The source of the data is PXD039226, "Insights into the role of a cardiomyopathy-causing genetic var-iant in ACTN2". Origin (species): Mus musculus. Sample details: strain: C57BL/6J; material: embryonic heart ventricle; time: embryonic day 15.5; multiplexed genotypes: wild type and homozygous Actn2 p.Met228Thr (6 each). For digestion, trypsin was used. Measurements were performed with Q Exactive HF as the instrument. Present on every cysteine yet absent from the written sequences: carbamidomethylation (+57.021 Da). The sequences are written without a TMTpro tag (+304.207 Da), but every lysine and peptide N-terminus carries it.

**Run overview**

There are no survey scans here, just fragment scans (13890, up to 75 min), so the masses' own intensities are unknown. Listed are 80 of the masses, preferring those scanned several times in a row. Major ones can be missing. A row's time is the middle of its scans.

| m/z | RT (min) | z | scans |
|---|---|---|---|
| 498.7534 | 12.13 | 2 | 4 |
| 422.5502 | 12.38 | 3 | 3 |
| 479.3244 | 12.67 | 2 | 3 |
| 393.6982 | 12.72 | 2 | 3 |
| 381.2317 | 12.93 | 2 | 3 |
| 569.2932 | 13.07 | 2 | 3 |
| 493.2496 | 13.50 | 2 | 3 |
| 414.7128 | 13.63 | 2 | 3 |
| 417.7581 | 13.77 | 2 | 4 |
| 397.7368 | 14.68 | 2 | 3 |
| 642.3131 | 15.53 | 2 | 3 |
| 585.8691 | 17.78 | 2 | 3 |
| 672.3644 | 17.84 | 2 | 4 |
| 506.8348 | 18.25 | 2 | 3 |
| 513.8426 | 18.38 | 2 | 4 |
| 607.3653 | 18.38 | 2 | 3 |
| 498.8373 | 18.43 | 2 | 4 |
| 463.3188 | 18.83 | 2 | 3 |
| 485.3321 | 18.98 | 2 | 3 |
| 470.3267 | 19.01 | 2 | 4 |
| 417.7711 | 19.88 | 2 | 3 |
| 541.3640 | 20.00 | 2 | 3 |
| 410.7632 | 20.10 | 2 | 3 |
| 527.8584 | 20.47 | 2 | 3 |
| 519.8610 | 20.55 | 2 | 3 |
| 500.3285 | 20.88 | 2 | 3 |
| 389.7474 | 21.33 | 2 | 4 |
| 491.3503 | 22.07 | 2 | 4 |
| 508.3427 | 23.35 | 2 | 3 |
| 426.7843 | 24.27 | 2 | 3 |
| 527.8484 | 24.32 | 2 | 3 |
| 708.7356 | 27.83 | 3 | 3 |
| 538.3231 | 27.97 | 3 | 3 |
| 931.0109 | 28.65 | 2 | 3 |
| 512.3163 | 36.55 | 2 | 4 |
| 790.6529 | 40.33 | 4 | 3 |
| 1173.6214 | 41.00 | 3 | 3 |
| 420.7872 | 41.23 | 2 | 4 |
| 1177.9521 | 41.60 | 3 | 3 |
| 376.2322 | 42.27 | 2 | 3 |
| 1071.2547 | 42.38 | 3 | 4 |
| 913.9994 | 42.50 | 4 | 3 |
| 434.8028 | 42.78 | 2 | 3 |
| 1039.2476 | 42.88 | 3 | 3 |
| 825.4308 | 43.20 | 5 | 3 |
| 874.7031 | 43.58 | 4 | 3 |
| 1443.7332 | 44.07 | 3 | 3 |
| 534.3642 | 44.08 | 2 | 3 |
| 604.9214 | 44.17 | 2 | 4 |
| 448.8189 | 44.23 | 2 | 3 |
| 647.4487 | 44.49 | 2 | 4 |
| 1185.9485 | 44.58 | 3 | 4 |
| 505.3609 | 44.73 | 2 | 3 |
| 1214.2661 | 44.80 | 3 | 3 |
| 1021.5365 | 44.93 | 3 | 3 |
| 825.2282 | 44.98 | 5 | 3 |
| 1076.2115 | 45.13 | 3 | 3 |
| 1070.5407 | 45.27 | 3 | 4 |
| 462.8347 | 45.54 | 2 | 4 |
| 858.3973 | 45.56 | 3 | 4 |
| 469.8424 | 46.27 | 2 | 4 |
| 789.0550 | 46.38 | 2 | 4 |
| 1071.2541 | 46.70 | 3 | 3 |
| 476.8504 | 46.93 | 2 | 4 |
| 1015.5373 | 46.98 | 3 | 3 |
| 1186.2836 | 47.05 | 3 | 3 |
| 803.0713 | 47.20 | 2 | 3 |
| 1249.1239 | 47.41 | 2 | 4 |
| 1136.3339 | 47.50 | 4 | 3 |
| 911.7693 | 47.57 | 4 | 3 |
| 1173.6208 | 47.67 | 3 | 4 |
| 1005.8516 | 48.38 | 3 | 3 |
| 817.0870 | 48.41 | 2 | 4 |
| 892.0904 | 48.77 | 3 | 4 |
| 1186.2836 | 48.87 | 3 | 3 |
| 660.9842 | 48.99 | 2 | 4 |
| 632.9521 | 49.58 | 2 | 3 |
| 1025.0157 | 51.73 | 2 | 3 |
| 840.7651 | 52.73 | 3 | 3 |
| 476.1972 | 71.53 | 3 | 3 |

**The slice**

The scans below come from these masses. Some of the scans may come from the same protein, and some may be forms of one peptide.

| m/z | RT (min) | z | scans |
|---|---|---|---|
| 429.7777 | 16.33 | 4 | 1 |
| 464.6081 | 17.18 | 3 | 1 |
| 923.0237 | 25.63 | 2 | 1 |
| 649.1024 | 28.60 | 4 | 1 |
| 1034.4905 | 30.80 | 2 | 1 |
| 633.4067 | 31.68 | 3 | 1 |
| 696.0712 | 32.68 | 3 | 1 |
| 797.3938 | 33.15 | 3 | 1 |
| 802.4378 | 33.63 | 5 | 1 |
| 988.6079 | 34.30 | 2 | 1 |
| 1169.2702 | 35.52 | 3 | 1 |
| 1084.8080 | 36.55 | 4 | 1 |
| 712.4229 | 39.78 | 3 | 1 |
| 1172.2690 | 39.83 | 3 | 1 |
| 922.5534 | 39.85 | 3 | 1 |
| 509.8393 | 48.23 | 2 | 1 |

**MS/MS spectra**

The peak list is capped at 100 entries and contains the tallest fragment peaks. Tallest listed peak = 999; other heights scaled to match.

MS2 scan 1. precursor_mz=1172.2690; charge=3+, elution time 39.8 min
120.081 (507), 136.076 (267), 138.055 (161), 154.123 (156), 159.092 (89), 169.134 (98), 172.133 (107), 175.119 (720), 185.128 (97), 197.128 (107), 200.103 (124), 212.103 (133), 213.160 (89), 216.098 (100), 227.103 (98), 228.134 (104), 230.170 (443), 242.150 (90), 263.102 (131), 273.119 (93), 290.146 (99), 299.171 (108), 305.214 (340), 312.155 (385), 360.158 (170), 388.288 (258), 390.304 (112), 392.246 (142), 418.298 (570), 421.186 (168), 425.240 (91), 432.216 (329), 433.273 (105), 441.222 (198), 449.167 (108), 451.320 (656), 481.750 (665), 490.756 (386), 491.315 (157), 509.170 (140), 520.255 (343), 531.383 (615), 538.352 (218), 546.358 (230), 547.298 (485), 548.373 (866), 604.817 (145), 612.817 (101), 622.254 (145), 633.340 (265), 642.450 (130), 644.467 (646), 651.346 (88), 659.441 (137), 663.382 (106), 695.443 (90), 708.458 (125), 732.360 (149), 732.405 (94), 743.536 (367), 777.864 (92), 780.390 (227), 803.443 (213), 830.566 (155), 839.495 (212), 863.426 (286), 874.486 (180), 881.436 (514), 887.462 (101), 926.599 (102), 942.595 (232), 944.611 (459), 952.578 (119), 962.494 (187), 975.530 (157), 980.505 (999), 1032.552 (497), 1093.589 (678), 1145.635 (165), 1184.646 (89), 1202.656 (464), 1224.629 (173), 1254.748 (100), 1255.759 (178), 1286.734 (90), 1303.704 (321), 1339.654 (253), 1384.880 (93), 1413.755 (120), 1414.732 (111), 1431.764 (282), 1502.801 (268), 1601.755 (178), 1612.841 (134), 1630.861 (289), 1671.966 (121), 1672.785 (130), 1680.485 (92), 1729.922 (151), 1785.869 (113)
Shortlist:
1) SVCETVLMDFDALVQAQTGLGTAAVIVMDR (99%)
Source protein: NADH dehydrogenase [ubiquinone] flavoprotein 1, mitochondrial (Ndufv1, Q91YT0)
Annotation: 980.505 b6, 175.119 y1, 1093.589 b7, 881.436 b5, 120.081 Imm-F, 1032.552 y10, 1202.656 y12, 520.255 y4, 305.214 intact tag, 1303.704 y13, 1630.861 y16, 863.426 b5-H2O, 1431.764 y14, 1502.801 y15, 633.340 y5, 1339.654 b9, 780.390 b4, 803.443 y7, 962.494 b6-H2O, 874.486 y8, 1601.755 b11, 1224.629 b8, 360.158 LMD internal, 421.186 y3, 1145.635 y11, 491.315 b2, 975.530 y9, 1729.922 y17, 392.246 b1, 509.170 MDFD internal, 1612.841 y16-H2O, 263.102 DF internal, 1672.785 b12, 200.103 QA internal, 1413.755 y14-H2O, 1785.869 b13, 1414.732 y14-NH3, 449.167 DFDA internal, 299.171 VQA internal, 228.134 VQ internal, 290.146 y2, 185.128 AL internal, 732.405 y6, 273.119 y2-NH3, 242.150 AAV internal, 1184.646 y12-H2O, 213.160 VL internal, 651.346 b3

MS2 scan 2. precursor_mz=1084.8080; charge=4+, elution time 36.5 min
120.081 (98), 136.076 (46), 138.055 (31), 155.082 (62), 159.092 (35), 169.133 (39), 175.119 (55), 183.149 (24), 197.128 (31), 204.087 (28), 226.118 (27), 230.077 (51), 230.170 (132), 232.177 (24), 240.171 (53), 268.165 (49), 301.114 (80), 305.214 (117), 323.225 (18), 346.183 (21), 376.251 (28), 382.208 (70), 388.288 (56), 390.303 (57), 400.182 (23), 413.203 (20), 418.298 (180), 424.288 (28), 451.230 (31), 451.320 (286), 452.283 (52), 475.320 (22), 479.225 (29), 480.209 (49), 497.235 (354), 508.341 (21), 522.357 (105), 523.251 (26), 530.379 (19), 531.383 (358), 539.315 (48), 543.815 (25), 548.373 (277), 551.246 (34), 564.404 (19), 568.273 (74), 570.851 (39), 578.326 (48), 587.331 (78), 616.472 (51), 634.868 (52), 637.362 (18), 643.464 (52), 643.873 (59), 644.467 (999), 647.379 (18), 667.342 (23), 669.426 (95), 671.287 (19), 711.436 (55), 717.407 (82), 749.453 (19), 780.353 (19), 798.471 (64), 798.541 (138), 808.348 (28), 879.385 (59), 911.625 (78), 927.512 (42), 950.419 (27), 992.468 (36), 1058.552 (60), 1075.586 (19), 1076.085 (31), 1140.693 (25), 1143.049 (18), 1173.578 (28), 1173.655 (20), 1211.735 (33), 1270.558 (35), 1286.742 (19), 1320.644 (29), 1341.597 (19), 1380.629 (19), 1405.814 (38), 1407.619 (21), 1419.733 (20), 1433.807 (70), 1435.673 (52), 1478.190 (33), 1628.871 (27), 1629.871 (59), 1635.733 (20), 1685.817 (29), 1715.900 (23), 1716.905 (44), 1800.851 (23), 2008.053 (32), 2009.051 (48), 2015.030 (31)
Shortlist:
1) ILIPGINDAVAPVTDEEHALYDHIDFDMEEFAK (99%)
Source protein: Cytosolic non-specific dipeptidase (Cndp2, Q9D1A2)
Annotation: 644.467 b3, 531.383 b2, 497.235 PGIND internal, 451.320 y1, 418.298 b1, 798.541 b5, 305.214 intact tag, 522.357 y2, 120.081 Imm-F, 669.426 y3, 301.114 NDA internal, 911.625 b6, 568.273 PGINDA internal, 382.208 PGIN internal, 798.471 y4, 155.082 PG internal, 1058.552 y6, 390.303 a1, 1435.673 y9, 230.077 ND internal, 616.472 a3, 268.165 IPG internal, 136.076 Imm-Y, 927.512 y5, 169.133 PV-CO internal, 1211.735 b9, 1478.190 y22²⁺, 451.230 EHAL internal, 197.128 PV internal, 1320.644 y8, 1685.817 y11, 1173.578 y7, 1140.693 b8, 400.182 GIND internal, 1800.851 y12, 413.203 PVTD internal, 671.287 PVTDEE internal, 1143.049 y16²⁺

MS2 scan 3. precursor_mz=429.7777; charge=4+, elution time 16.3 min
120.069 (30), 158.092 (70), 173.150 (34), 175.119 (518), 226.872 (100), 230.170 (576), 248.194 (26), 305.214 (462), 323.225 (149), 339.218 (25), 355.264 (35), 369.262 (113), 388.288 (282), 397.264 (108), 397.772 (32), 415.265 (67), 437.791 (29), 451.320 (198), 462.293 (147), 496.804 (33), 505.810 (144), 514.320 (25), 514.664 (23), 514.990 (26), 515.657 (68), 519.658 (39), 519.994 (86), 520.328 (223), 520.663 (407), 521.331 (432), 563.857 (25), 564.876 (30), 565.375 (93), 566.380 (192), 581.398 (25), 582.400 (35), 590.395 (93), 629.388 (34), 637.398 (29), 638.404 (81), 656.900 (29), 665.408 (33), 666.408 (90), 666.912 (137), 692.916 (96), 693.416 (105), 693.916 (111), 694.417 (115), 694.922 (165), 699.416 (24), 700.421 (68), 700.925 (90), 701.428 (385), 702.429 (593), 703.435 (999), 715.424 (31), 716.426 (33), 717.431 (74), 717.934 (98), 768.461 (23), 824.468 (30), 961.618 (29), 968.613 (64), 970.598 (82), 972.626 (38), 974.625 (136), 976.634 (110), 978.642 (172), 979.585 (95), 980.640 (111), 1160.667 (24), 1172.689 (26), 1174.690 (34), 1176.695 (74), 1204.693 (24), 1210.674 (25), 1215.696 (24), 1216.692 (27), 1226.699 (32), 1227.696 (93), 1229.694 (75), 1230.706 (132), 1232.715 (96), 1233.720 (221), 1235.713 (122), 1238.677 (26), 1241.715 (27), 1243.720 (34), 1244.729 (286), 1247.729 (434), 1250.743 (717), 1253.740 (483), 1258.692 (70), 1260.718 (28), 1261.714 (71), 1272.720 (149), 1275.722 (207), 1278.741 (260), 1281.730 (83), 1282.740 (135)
Shortlist:
1) KGESVKR (90%)
Source protein: Poly(rC)-binding protein 1 (Pcbp1, P60335)
Annotation: 175.119 y1, 305.214 intact tag, 462.293 b3²⁺, 505.810 b4²⁺, 369.262 b1²⁺, 397.264 y4²⁺, 979.585 y6, 590.395 y2-NH3, 158.092 y1-NH3, 496.804 b4-H2O²⁺, 397.772 b2²⁺, 514.664 b6³⁺

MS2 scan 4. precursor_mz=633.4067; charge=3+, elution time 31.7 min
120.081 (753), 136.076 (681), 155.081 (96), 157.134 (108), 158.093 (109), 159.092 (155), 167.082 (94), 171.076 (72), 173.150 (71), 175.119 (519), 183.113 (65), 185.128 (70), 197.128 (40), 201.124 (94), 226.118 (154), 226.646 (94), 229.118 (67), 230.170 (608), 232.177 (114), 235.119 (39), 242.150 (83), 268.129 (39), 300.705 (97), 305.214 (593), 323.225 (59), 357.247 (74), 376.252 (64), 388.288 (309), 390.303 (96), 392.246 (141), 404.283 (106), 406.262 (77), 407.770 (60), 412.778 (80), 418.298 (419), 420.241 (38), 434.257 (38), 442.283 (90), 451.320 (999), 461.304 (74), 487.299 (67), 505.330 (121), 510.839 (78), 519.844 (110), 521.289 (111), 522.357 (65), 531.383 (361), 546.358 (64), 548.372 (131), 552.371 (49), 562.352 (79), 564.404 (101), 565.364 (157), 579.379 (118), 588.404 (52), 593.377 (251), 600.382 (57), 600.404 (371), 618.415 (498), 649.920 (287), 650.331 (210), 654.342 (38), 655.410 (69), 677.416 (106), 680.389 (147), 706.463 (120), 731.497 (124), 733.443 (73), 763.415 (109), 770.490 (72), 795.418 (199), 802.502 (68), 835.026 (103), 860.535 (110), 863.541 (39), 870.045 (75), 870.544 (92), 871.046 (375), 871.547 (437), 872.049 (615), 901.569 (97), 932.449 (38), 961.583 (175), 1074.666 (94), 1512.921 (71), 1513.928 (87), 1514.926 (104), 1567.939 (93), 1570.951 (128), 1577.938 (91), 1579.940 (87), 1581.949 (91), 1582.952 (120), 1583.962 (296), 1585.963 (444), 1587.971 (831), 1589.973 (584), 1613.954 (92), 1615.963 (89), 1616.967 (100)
Shortlist:
1) SKITFLLQAIR (99%)
Source protein: Importin-5 (Ipo5, Q8BKC5)
Annotation: 120.081 Imm-F, 305.214 intact tag, 175.119 y1, 649.920 b6²⁺, 593.377 b5²⁺, 961.583 y8, 392.246 b1, 706.463 b7²⁺, 860.535 y7, 519.844 b4²⁺, 158.093 y1-NH3, 1074.666 y9, 412.778 b2²⁺, 510.839 b4-H2O²⁺, 770.490 b8²⁺, 487.299 y4, 600.382 y5

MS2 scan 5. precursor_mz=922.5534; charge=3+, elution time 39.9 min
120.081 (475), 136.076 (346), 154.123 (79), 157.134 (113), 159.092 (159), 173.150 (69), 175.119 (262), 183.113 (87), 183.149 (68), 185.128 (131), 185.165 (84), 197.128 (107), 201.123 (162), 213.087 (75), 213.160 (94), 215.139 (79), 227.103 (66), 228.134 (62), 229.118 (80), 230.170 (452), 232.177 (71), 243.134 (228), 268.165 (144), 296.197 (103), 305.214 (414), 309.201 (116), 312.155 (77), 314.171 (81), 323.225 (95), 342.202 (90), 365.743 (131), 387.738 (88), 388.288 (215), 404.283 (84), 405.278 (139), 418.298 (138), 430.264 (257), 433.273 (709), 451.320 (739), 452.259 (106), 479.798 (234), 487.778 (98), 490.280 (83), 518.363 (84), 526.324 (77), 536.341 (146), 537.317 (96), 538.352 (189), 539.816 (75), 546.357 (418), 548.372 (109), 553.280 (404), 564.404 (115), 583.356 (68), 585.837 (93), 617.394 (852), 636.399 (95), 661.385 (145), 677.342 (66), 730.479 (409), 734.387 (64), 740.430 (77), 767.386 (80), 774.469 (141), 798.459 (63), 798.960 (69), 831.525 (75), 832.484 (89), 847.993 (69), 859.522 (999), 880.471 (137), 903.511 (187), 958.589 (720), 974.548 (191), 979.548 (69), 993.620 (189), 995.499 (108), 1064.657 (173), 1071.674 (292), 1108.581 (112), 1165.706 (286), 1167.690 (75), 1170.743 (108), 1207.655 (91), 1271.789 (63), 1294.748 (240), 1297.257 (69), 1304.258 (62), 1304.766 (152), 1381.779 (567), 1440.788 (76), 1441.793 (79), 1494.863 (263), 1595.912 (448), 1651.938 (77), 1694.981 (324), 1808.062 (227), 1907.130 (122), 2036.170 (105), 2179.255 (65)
Shortlist:
1) QLALEVIVTLSETAAAMLRK (99%)
Source protein: Importin-5 (Ipo5, Q8BKC5)
Annotation: 859.522 b5, 617.394 b3, 451.320 y1, 958.589 b6, 433.273 b1, 1381.779 y10, 1595.912 y12, 546.357 b2, 305.214 intact tag, 730.479 b4, 1694.981 y13, 1071.674 b7, 1165.706 y8, 1494.863 y11, 1294.748 y9, 243.134 LE internal, 1808.062 y14, 993.620 y6, 1064.657 y7, 201.123 VT internal, 405.278 a1, 185.128 LA internal, 1907.130 y15, 157.134 LA-CO internal, 1170.743 b8, 197.128 TL-H2O internal, 2036.170 y16, 213.160 VI internal, 342.202 LEV internal, 183.113 VT-H2O internal, 518.363 a2, 185.165 VI-CO internal, 314.171 ALE internal, 229.118 EV internal, 215.139 TL internal, 831.525 a5, 847.993 y13²⁺, 798.960 y12²⁺+i, 583.356 y8²⁺, 1271.789 b9, 798.459 y12²⁺

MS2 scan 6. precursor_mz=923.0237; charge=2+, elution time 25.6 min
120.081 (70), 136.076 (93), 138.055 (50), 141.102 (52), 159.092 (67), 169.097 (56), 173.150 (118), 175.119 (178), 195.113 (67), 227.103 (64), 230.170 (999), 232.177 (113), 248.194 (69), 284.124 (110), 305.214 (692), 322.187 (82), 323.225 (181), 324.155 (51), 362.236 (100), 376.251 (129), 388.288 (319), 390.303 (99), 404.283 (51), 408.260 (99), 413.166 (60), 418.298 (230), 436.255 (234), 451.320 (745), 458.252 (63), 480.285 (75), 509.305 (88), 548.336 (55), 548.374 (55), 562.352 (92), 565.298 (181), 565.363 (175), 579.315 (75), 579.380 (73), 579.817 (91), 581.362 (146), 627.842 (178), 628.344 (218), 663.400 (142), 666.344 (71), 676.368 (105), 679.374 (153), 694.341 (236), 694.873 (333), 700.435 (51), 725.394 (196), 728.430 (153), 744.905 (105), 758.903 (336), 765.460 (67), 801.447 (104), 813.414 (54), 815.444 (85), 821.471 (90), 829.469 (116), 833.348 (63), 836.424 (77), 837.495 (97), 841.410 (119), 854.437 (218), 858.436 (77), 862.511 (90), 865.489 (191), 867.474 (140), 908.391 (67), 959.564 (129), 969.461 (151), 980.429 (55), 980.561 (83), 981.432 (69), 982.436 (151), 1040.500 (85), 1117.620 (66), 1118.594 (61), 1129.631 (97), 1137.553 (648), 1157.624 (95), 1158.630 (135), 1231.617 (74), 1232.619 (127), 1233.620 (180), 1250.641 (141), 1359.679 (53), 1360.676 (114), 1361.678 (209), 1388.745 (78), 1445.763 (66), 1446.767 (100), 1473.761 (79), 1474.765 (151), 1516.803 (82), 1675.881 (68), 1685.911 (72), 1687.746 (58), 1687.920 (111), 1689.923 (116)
Shortlist:
1) LYFHIGETEK (99%)
Source protein: Transmembrane emp24 domain-containing protein 9 (Tmed9, Q99KF1) (or a close relative)
Annotation: 451.320 y1, 305.214 intact tag, 418.298 b1, 865.489 b4, 728.430 b3, 581.362 b2, 663.400 y3-H2O, 867.474 y5, 390.303 a1, 837.495 a4, 136.076 Imm-Y, 562.352 y2-H2O, 980.561 y6, 120.081 Imm-F, 1117.620 y7, 700.435 a3

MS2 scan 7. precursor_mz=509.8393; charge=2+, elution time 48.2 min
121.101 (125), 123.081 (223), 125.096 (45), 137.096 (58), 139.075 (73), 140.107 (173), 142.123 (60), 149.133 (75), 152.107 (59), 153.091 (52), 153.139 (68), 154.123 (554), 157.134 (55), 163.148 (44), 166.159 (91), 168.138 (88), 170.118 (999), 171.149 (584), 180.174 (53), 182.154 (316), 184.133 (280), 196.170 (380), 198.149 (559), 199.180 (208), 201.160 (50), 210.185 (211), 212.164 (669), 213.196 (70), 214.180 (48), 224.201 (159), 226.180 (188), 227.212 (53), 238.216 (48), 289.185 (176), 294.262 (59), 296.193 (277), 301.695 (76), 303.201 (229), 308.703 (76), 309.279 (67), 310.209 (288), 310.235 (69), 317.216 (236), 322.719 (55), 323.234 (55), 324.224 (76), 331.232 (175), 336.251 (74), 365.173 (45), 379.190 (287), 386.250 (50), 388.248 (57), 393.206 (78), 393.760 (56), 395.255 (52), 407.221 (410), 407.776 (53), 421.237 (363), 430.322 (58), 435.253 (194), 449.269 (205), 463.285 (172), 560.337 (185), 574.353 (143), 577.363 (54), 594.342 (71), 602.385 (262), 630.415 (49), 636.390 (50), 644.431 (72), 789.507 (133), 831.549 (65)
Shortlist: unidentified

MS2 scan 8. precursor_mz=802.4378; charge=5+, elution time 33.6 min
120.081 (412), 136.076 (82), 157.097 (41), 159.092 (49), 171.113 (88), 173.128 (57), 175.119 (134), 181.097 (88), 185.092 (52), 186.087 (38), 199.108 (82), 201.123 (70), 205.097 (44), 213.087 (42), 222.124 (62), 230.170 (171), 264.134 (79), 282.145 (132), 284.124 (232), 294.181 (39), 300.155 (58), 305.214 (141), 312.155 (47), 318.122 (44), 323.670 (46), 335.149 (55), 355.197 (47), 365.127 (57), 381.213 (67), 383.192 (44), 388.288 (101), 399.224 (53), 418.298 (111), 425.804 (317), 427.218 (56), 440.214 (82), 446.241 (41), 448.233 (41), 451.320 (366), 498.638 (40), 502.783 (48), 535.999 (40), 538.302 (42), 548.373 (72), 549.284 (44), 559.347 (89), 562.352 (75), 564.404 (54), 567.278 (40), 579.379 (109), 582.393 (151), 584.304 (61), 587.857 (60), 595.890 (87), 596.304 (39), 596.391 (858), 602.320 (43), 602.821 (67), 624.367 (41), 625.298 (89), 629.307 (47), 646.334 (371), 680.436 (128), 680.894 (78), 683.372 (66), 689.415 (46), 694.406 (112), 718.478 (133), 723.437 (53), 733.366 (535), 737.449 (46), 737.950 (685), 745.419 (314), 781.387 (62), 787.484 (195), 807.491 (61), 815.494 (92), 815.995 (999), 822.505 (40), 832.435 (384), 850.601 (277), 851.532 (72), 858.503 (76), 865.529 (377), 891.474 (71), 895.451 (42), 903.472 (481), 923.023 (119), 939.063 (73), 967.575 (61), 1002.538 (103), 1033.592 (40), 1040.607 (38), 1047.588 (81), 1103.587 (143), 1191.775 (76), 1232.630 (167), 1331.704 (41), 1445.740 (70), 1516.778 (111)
Shortlist:
1) LKPPFPADVGVFGCPTTVANVETVAVSPTICR (99%)
Source protein: NADH dehydrogenase [ubiquinone] flavoprotein 1, mitochondrial (Ndufv1, Q91YT0)
Annotation: 815.995 b10²⁺, 596.391 b5²⁺, 737.950 b8²⁺, 733.366 y6, 903.472 y8, 120.081 Imm-F, 832.435 y7, 865.529 b11²⁺, 646.334 y5, 425.804 b2²⁺, 850.601 b2, 284.124 PAD internal, 787.484 b9²⁺, 1232.630 y11, 1103.587 y10, 305.214 intact tag, 175.119 y1, 282.145 PTT-H2O internal, 680.436 b7²⁺, 1516.778 y14, 418.298 b1, 1002.538 y9, 625.298 PPFPAD internal, 171.113 VA internal, 181.097 PT-H2O internal, 440.214 PADVG internal, 199.108 PT internal, 1047.588 b14²⁺, 1191.775 b5, 939.063 b12²⁺, 201.123 TV internal, 1445.740 y13, 967.575 b13²⁺, 584.304 PTTVAN internal, 300.155 PTT internal, 173.128 TV-CO internal, 365.127 FGC internal, 335.149 y2, 399.224 PTTV internal, 185.092 SP internal, 629.307 y5-NH3, 355.197 AVSP internal, 323.670 y5²⁺, 549.284 y4, 318.122 y2-NH3, 205.097 FG internal, 383.192 PADV internal, 448.233 y3, 1331.704 y12, 157.097 VG internal, 186.087 AN internal

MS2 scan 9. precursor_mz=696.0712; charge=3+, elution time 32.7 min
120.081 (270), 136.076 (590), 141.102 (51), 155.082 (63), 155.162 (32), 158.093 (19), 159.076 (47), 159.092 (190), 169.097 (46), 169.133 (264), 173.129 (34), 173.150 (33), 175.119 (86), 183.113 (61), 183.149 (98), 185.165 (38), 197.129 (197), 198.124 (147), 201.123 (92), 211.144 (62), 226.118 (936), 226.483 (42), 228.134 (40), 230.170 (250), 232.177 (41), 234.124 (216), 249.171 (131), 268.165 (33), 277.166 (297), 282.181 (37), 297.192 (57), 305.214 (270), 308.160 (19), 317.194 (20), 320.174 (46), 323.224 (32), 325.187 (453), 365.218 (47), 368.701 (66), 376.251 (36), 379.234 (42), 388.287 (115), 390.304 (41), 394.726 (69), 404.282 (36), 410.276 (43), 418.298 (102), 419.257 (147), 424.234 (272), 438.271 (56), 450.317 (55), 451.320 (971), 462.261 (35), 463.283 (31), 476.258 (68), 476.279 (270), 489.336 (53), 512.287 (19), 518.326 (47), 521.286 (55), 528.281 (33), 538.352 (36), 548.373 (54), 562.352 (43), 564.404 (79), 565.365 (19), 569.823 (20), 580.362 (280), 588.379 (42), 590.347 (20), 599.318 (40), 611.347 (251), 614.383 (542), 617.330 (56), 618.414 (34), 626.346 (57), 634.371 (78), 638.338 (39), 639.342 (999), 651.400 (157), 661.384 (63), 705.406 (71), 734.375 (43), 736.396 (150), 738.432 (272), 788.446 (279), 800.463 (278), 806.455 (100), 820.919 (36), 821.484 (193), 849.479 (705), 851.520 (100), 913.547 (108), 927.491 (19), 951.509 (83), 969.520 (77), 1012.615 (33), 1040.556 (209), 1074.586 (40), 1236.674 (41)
Shortlist:
1) NGYPIPQVLWYK (99%)
Source protein: Cell surface glycoprotein MUC18 (Mcam, Q8R2Y2)
Annotation: 639.342 b3, 451.320 y1, 849.479 b5, 136.076 Imm-Y, 614.383 y2, 325.187 PQV internal, 800.463 y3, 305.214 intact tag, 476.279 b2, 611.347 a3, 821.484 a5, 159.092 Imm-W, 736.396 b4, 419.257 b1, 913.547 y4, 438.271 IPQV internal, 1074.586 b7, 1012.615 y5

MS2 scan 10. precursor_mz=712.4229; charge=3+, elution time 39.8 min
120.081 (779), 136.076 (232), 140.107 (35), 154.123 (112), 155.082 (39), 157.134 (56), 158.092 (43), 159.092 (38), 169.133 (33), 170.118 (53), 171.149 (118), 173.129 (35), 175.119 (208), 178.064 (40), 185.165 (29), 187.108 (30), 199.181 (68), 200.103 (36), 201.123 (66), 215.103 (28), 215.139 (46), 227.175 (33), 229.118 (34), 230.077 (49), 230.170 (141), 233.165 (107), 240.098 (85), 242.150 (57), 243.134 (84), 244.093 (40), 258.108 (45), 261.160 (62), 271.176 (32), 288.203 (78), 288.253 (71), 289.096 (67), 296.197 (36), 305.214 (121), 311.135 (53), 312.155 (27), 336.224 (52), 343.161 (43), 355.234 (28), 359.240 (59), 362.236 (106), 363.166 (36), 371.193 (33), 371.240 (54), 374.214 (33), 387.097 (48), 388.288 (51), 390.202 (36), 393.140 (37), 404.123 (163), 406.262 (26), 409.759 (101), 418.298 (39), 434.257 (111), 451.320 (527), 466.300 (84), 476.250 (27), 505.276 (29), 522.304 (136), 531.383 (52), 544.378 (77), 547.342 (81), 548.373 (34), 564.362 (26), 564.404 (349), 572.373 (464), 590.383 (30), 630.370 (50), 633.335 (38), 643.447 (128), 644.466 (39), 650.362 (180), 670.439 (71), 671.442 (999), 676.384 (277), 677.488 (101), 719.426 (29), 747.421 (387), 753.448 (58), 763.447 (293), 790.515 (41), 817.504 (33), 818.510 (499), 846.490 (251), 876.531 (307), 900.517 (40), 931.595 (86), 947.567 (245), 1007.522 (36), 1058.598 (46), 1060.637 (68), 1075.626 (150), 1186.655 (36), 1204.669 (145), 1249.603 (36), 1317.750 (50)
Shortlist:
1) GPLVFLEQALIQYALR (99%)
Source protein: Serine--tRNA ligase, cytoplasmic (Sars1, P26638)
Annotation: 671.442 b4, 120.081 Imm-F, 818.510 b5, 572.373 b3, 876.531 y7, 763.447 y6, 947.567 y8, 136.076 Imm-Y, 175.119 y1, 650.362 y5, 1075.626 y9, 1204.669 y10, 522.304 y4, 643.447 a4, 305.214 intact tag, 233.165 FL-CO internal, 362.236 b1, 931.595 b6, 240.098 EQ-H2O internal, 243.134 LE internal, 288.203 y2, 544.378 a3, 1060.637 b7, 199.181 LI-CO internal, 261.160 FL internal, 359.240 y3, 242.150 IQ internal, 1317.750 y11, 215.139 LE-CO internal, 1058.598 y9-NH3, 258.108 EQ internal, 158.092 y1-NH3, 790.515 a5, 633.335 y5-NH3, 200.103 QA internal, 363.166 QYA internal, 1186.655 y10-H2O, 390.202 FLE internal, 227.175 LI internal, 371.193 LEQ internal, 271.176 y2-NH3, 505.276 y4-NH3, 355.234 LIQ internal, 476.250 IQYA internal
Further peaks fit a co-eluting peptide: ELEAVCQDVLSLLDNYLIK, 4+, precursor 711.65. Ions: 451.320 y1, 547.342 b2, 564.404 y2, 676.384 b3, 677.488 y3, 747.421 b4, 846.490 b5, 1249.603 b8

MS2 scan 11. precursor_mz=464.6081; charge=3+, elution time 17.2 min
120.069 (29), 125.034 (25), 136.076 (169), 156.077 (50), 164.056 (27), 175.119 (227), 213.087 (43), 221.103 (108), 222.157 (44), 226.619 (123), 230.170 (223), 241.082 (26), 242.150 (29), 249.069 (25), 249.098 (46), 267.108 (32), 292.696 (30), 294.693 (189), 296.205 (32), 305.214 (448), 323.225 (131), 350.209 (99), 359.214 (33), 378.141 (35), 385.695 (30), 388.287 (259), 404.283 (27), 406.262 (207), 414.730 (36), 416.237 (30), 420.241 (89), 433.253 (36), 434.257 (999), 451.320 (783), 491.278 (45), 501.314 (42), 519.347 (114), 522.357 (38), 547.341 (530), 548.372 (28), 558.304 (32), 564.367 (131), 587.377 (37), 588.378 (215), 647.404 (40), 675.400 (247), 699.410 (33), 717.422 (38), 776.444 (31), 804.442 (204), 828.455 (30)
Shortlist:
1) DPSLSHK (95%)
Source protein: FYVE, RhoGEF and PH domain-containing protein 5 (Fgd5, Q80UZ0)
Annotation: 451.320 y1, 305.214 intact tag, 588.378 y2, 804.442 b5, 294.693 y2²⁺, 420.241 b1, 776.444 a5

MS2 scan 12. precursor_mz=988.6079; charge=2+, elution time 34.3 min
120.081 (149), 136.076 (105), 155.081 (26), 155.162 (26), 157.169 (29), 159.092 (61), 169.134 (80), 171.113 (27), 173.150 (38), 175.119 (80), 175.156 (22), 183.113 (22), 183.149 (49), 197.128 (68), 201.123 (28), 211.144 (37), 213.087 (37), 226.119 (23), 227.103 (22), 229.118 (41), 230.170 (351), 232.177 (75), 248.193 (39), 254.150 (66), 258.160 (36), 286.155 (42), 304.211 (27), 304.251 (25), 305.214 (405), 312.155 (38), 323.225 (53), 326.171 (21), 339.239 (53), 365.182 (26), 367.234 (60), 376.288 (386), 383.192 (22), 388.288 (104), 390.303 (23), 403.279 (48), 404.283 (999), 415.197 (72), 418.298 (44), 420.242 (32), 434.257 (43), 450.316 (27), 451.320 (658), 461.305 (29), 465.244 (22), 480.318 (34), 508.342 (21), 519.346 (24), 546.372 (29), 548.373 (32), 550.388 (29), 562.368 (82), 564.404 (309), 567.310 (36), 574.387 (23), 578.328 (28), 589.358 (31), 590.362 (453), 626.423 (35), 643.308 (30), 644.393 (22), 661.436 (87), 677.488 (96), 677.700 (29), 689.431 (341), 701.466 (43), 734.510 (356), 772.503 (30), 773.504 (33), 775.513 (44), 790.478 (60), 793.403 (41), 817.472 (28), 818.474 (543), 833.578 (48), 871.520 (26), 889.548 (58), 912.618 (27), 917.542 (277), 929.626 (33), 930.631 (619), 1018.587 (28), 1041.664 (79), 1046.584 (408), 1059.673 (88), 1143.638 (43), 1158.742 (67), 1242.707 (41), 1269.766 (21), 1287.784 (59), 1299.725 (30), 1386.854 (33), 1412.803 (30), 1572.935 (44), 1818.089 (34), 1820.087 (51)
Shortlist:
1) VWVEVEPVGLLK (99%)
Source protein: Cell surface glycoprotein MUC18 (Mcam, Q8R2Y2)
Annotation: 404.283 b1, 451.320 y1, 930.631 y6, 818.474 b4, 590.362 b2, 1046.584 b6, 305.214 intact tag, 376.288 a1, 734.510 y4, 689.431 b3, 564.404 y2, 917.542 b5, 677.488 y3, 1059.673 y7, 661.436 a3, 562.368 a2, 169.134 PV-CO internal, 1041.664 y7-H2O, 415.197 WVE internal, 197.128 PV internal, 1158.742 y8, 254.150 PVG internal, 159.092 Imm-W, 790.478 a4, 367.234 PVGL internal, 1287.784 y9, 889.548 a5, 833.578 y5, 1572.935 y11, 1143.638 b7, 286.155 WV internal, 1242.707 b8, 229.118 VE internal, 258.160 WV-CO internal, 480.318 PVGLL internal, 1386.854 y10, 1412.803 b10, 1299.725 b9, 1018.587 a6, 201.123 VE-CO internal, 171.113 GL internal, 644.393 y9²⁺, 383.192 EPVG internal, 227.103 EP internal, 1269.766 y9-H2O, 326.171 VEP internal

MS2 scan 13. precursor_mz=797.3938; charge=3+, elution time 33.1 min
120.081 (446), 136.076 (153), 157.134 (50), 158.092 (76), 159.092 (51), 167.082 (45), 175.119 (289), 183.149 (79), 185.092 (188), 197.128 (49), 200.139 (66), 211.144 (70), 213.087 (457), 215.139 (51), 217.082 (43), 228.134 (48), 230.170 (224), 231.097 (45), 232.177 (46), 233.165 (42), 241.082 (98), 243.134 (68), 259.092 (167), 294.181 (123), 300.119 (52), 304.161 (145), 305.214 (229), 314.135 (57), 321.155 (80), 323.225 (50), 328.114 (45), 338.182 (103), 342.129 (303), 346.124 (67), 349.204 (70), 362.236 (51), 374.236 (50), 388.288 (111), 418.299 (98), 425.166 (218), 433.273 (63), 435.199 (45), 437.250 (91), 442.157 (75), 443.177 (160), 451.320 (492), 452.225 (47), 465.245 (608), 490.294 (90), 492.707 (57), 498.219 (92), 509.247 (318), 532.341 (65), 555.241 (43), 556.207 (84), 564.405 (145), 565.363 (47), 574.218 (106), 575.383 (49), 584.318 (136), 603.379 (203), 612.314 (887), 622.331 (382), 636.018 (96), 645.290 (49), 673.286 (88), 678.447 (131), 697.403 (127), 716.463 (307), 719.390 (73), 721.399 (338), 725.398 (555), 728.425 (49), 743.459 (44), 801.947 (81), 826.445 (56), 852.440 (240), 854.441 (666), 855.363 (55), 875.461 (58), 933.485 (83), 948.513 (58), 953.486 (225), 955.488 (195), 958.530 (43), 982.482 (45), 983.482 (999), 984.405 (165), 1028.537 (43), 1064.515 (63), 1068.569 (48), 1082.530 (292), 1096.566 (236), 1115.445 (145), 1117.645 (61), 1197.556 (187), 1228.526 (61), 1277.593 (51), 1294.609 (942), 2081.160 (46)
Shortlist:
1) CFIEEIPDETMVIGNYR (99%)
Source protein: Transmembrane emp24 domain-containing protein 9 (Tmed9, Q99KF1) (or a close relative)
Annotation: 983.482 b5, 1294.609 y11, 612.314 b2, 854.441 b4, 465.245 b1, 725.398 b3, 213.087 PD internal, 120.081 Imm-F, 622.331 y5, 721.399 y6, 509.247 y4, 342.129 PDE internal, 1082.530 y9, 175.119 y1, 852.440 y7, 1096.566 b6, 305.214 intact tag, 953.486 y8, 955.488 a5, 185.092 PD-CO internal, 1197.556 y10, 259.092 EE internal, 443.177 PDET internal, 136.076 Imm-Y, 584.318 a2, 697.403 a3, 574.218 PDETM internal, 338.182 y2, 241.082 EE-H2O internal, 437.250 a1, 673.286 PDETMV internal, 321.155 y2-NH3, 183.149 IP-CO internal, 158.092 y1-NH3, 211.144 IP internal, 243.134 IE internal, 346.124 DET internal, 1064.515 y9-H2O, 826.445 a4, 1277.593 y11-NH3, 215.139 IE-CO internal, 1068.569 a6, 452.225 y3, 328.114 DET-H2O internal, 231.097 ET internal, 435.199 y3-NH3

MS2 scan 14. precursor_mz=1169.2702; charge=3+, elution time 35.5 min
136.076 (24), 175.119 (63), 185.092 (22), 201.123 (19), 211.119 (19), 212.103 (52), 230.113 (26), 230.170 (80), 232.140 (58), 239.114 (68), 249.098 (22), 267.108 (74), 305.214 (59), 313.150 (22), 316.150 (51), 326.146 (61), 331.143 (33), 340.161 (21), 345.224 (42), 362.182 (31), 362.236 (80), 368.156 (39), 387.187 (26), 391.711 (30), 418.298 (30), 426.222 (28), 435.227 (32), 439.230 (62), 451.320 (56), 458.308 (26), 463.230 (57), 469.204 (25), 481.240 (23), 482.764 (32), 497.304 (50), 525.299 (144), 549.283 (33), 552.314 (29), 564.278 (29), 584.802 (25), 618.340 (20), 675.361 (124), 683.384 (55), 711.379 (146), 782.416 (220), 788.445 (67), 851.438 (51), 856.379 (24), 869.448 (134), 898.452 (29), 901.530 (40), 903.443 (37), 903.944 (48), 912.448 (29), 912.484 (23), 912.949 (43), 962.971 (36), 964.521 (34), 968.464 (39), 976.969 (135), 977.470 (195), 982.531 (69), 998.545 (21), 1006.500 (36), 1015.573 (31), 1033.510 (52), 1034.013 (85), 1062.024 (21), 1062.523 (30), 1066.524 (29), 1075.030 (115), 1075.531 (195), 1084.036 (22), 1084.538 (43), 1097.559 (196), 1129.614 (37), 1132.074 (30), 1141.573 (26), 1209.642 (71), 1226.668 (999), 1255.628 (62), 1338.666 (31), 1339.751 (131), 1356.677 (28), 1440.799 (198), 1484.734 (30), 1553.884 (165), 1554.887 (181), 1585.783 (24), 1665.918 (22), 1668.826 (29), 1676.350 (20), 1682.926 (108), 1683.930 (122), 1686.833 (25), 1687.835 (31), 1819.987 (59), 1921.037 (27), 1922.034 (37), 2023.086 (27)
Shortlist:
1) GYWASLDASTQTTHELTIPNNLIGCIIGR (99%)
Source protein: Poly(rC)-binding protein 1 (Pcbp1, P60335)
Annotation: 1226.668 y11, 782.416 b4, 1440.799 y13, 1097.559 b7, 1075.531 b17-NH3²⁺, 977.470 b15²⁺+i, 1554.887 y14+i, 1553.884 y14, 711.379 b3, 525.299 b2, 976.969 b15²⁺, 869.448 b5, 1339.751 y12, 675.361 y6, 1683.930 y15+i, 1075.030 b17-H2O²⁺, 1682.926 y15, 1034.013 b16²⁺+i, 362.236 b1, 267.108 HE internal, 1209.642 y11-NH3, 982.531 b6, 239.114 TH internal, 788.445 y7, 175.119 y1, 439.230 IPNN internal, 1255.628 b9, 326.146 PNN internal, 305.214 intact tag, 1819.987 y16, 232.140 y2, 683.384 a3, 1033.510 b16²⁺, 212.103 PN internal, 316.150 SLD internal, 851.438 b5-H2O, 497.304 a2, 903.944 b14-H2O²⁺+i, 1084.538 b17²⁺+i, 912.949 b14²⁺+i, 345.224 y3, 901.530 y8, 968.464 b15-NH3²⁺, 368.156 THE internal, 1922.034 y17+i, 903.443 b14-H2O²⁺, 1129.614 y10, 964.521 b6-H2O, 331.143 IGC internal, 1338.666 b10-H2O, 1687.835 b13+i, 1015.573 y9, 1484.734 b11, 1132.074 b18-NH3²⁺, 552.314 PNNLI internal, 1668.826 b13-H2O, 912.448 b14²⁺, 1356.677 b10, 1921.037 y17, 387.187 ASLD internal, 458.308 y4, 230.113 TQ internal, 1686.833 b13, 469.204 TTHE internal, 1585.783 b12, 136.076 Imm-Y, 481.240 THEL internal, 249.098 HE-H2O internal, 1084.036 b17²⁺, 998.545 y9-NH3, 340.161 TTH internal, 618.340 y5, 201.123 SL internal, 211.119 TH-CO internal

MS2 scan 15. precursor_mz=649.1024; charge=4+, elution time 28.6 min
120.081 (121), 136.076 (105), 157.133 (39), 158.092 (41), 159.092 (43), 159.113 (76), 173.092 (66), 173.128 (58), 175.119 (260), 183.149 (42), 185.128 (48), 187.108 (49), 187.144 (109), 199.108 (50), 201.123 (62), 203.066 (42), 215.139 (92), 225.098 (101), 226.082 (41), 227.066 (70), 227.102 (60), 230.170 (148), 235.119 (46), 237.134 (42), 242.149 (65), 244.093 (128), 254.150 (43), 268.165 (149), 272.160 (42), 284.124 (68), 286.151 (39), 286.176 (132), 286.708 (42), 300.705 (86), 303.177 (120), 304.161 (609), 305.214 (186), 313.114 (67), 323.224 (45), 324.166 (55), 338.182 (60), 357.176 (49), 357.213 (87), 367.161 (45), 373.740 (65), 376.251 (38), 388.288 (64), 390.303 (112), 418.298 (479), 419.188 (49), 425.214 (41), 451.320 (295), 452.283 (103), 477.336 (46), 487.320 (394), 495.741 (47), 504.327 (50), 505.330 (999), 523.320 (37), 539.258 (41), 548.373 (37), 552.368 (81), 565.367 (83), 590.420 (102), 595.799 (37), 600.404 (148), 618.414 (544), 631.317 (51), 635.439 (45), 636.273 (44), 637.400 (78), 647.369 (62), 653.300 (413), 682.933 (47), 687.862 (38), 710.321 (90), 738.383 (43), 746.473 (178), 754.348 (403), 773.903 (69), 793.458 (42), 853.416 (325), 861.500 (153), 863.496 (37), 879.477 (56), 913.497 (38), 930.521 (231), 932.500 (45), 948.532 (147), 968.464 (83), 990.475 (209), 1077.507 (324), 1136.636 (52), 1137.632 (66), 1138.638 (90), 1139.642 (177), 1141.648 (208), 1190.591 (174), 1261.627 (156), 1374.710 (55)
Shortlist:
1) LSLQDSVATLALSHVTPHDER (99%)
Source protein: Cell surface glycoprotein MUC18 (Mcam, Q8R2Y2)
Annotation: 505.330 b2, 304.161 y2, 618.414 b3, 418.298 b1, 653.300 y5, 754.348 y6, 487.320 b2-H2O, 853.416 y7, 1077.507 y9, 175.119 y1, 930.521 b6-H2O, 990.475 y8, 305.214 intact tag, 746.473 b4, 1190.591 y10, 1261.627 y11, 861.500 b5, 268.165 ATL-H2O internal, 600.404 b3-H2O, 948.532 b6, 286.176 ATL internal, 244.093 QD internal, 390.303 a1, 187.144 TL-CO internal, 590.420 a3, 225.098 SH internal, 215.139 TL internal, 357.213 ATLA internal, 159.113 SV-CO internal, 773.903 y14²⁺, 173.092 AT internal, 242.149 LQ internal, 201.123 SL internal, 338.182 LSH internal, 173.128 SL-CO internal, 1374.710 y12, 324.166 SHV internal, 631.317 y11²⁺, 199.108 TP internal, 357.176 LQD internal, 187.108 SV internal, 419.188 y3, 185.128 LA internal, 495.741 y8²⁺, 235.119 PH internal, 477.336 a2, 636.273 y5-NH3, 254.150 VAT-H2O internal, 738.383 y13²⁺, 203.066 DS internal, 272.160 VAT internal, 237.134 HV internal, 158.092 y1-NH3, 425.214 SHVT internal, 539.258 y9²⁺, 157.133 LA-CO internal, 286.151 y2-H2O, 687.862 y12²⁺, 595.799 y10²⁺

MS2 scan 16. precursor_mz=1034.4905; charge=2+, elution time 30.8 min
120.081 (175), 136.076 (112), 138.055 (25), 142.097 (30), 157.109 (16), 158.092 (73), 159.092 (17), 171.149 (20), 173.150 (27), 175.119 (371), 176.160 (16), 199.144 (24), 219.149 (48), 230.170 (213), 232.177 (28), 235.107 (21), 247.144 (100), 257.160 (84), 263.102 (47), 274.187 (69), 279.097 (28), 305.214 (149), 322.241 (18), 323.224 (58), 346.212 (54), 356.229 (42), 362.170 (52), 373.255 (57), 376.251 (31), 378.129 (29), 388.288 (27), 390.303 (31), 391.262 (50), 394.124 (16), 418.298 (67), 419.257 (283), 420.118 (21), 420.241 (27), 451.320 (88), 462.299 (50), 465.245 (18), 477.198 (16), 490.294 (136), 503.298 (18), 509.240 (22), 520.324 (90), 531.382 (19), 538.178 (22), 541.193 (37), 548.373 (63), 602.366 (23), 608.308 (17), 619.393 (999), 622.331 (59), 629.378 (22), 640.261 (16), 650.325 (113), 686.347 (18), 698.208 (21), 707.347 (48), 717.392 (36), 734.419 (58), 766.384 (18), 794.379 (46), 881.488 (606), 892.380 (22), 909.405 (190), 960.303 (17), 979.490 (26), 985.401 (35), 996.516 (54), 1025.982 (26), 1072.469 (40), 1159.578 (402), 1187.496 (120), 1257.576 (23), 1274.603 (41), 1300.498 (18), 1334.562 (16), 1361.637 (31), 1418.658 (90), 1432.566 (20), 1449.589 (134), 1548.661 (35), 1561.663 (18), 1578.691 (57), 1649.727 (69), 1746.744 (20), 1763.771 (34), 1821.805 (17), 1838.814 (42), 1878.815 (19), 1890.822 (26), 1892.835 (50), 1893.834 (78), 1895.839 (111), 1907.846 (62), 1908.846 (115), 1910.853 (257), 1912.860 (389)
Shortlist:
1) NACGSDYDFDVFVVR (99%)
Source protein: NADH dehydrogenase [ubiquinone] flavoprotein 1, mitochondrial (Ndufv1, Q91YT0)
Annotation: 619.393 y5, 881.488 y7, 1159.578 y9, 175.119 y1, 419.257 b1, 909.405 b6, 120.081 Imm-F, 305.214 intact tag, 490.294 b2, 1449.589 b10, 1187.496 b8, 650.325 b3, 136.076 Imm-Y, 247.144 VF internal, 520.324 y4, 1418.658 y12, 257.160 y2-NH3, 158.092 y1-NH3, 1649.727 y14, 274.187 y2, 622.331 a3, 734.419 y6, 1578.691 y13, 373.255 y3, 346.212 VFV internal, 996.516 y8, 362.170 FDV internal, 462.299 a2, 391.262 a1, 219.149 VF-CO internal, 707.347 b4, 263.102 DF internal, 794.379 b5, 356.229 y3-NH3, 1274.603 y10, 1072.469 b7, 541.193 DYDF internal, 717.392 y6-NH3, 1548.661 b11, 1361.637 y11, 378.129 DFD internal, 279.097 DY internal, 1025.982 parent-NH3²⁺, 979.490 y8-NH3, 199.144 VV internal, 1257.576 y10-NH3, 602.366 y5-NH3, 509.240 FDVF internal, 892.380 b6-NH3, 235.107 DF-CO internal, 420.118 CGSD internal, 171.149 VV-CO internal, 1432.566 b10-NH3, 1561.663 y13-NH3, 503.298 y4-NH3, 766.384 a5, 477.198 DFDV internal, 1334.562 b9, 394.124 DYD internal, 157.109 y1-H2O

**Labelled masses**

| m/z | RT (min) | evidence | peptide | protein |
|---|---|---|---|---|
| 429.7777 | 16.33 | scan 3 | KGESVKR | Pcbp1 |
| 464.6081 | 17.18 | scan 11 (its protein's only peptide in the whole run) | DPSLSHK | Fgd5 (rests on one peptide) |
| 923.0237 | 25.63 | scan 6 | LYFHIGETEK | Tmed9 (or a close relative) |
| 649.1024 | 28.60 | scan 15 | LSLQDSVATLALSHVTPHDER | Mcam |
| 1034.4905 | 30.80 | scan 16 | NACGSDYDFDVFVVR | Ndufv1 |
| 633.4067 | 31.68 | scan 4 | SKITFLLQAIR | Ipo5 |
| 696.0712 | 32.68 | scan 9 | NGYPIPQVLWYK | Mcam |
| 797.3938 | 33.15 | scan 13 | CFIEEIPDETMVIGNYR | Tmed9 (or a close relative) |
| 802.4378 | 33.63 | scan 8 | LKPPFPADVGVFGCPTTVANVETVAVSPTICR | Ndufv1 |
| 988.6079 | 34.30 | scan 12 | VWVEVEPVGLLK | Mcam |
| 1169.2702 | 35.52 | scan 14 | GYWASLDASTQTTHELTIPNNLIGCIIGR | Pcbp1 |
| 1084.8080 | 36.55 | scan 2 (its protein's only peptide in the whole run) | ILIPGINDAVAPVTDEEHALYDHIDFDMEEFAK | Cndp2 (rests on one peptide) |
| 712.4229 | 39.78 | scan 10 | GPLVFLEQALIQYALR | Sars1 |
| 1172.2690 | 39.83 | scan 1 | SVCETVLMDFDALVQAQTGLGTAAVIVMDR | Ndufv1 |
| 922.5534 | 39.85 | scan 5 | QLALEVIVTLSETAAAMLRK | Ipo5 |
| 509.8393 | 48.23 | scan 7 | unlabelled | - |

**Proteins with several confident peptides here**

- Scans 1, 8 and 16: 3 peptides of NADH dehydrogenase [ubiquinone] flavoprotein 1, mitochondrial (Ndufv1, Q91YT0). These scans cover residues 185-199, 225-256 and 330-359 of its 464 residues.
- Scans 3 and 14: 2 peptides of Poly(rC)-binding protein 1 (Pcbp1, P60335). These scans cover residues 32-38 and 269-297 of its 356 residues.
- Scans 4 and 5: 2 peptides of Importin-5 (Ipo5, Q8BKC5). These scans cover residues 40-50 and 277-296 of its 1097 residues.
- Scans 6 and 13: 2 peptides of Transmembrane emp24 domain-containing protein 9 (Tmed9, Q99KF1). These scans cover residues 38-47 and 49-65 of its 235 residues. Each could also come from a close relative.
- Scans 9, 12 and 15: 3 peptides of Cell surface glycoprotein MUC18 (Mcam, Q8R2Y2). These scans cover residues 94-114, 167-178 and 254-265 of its 648 residues.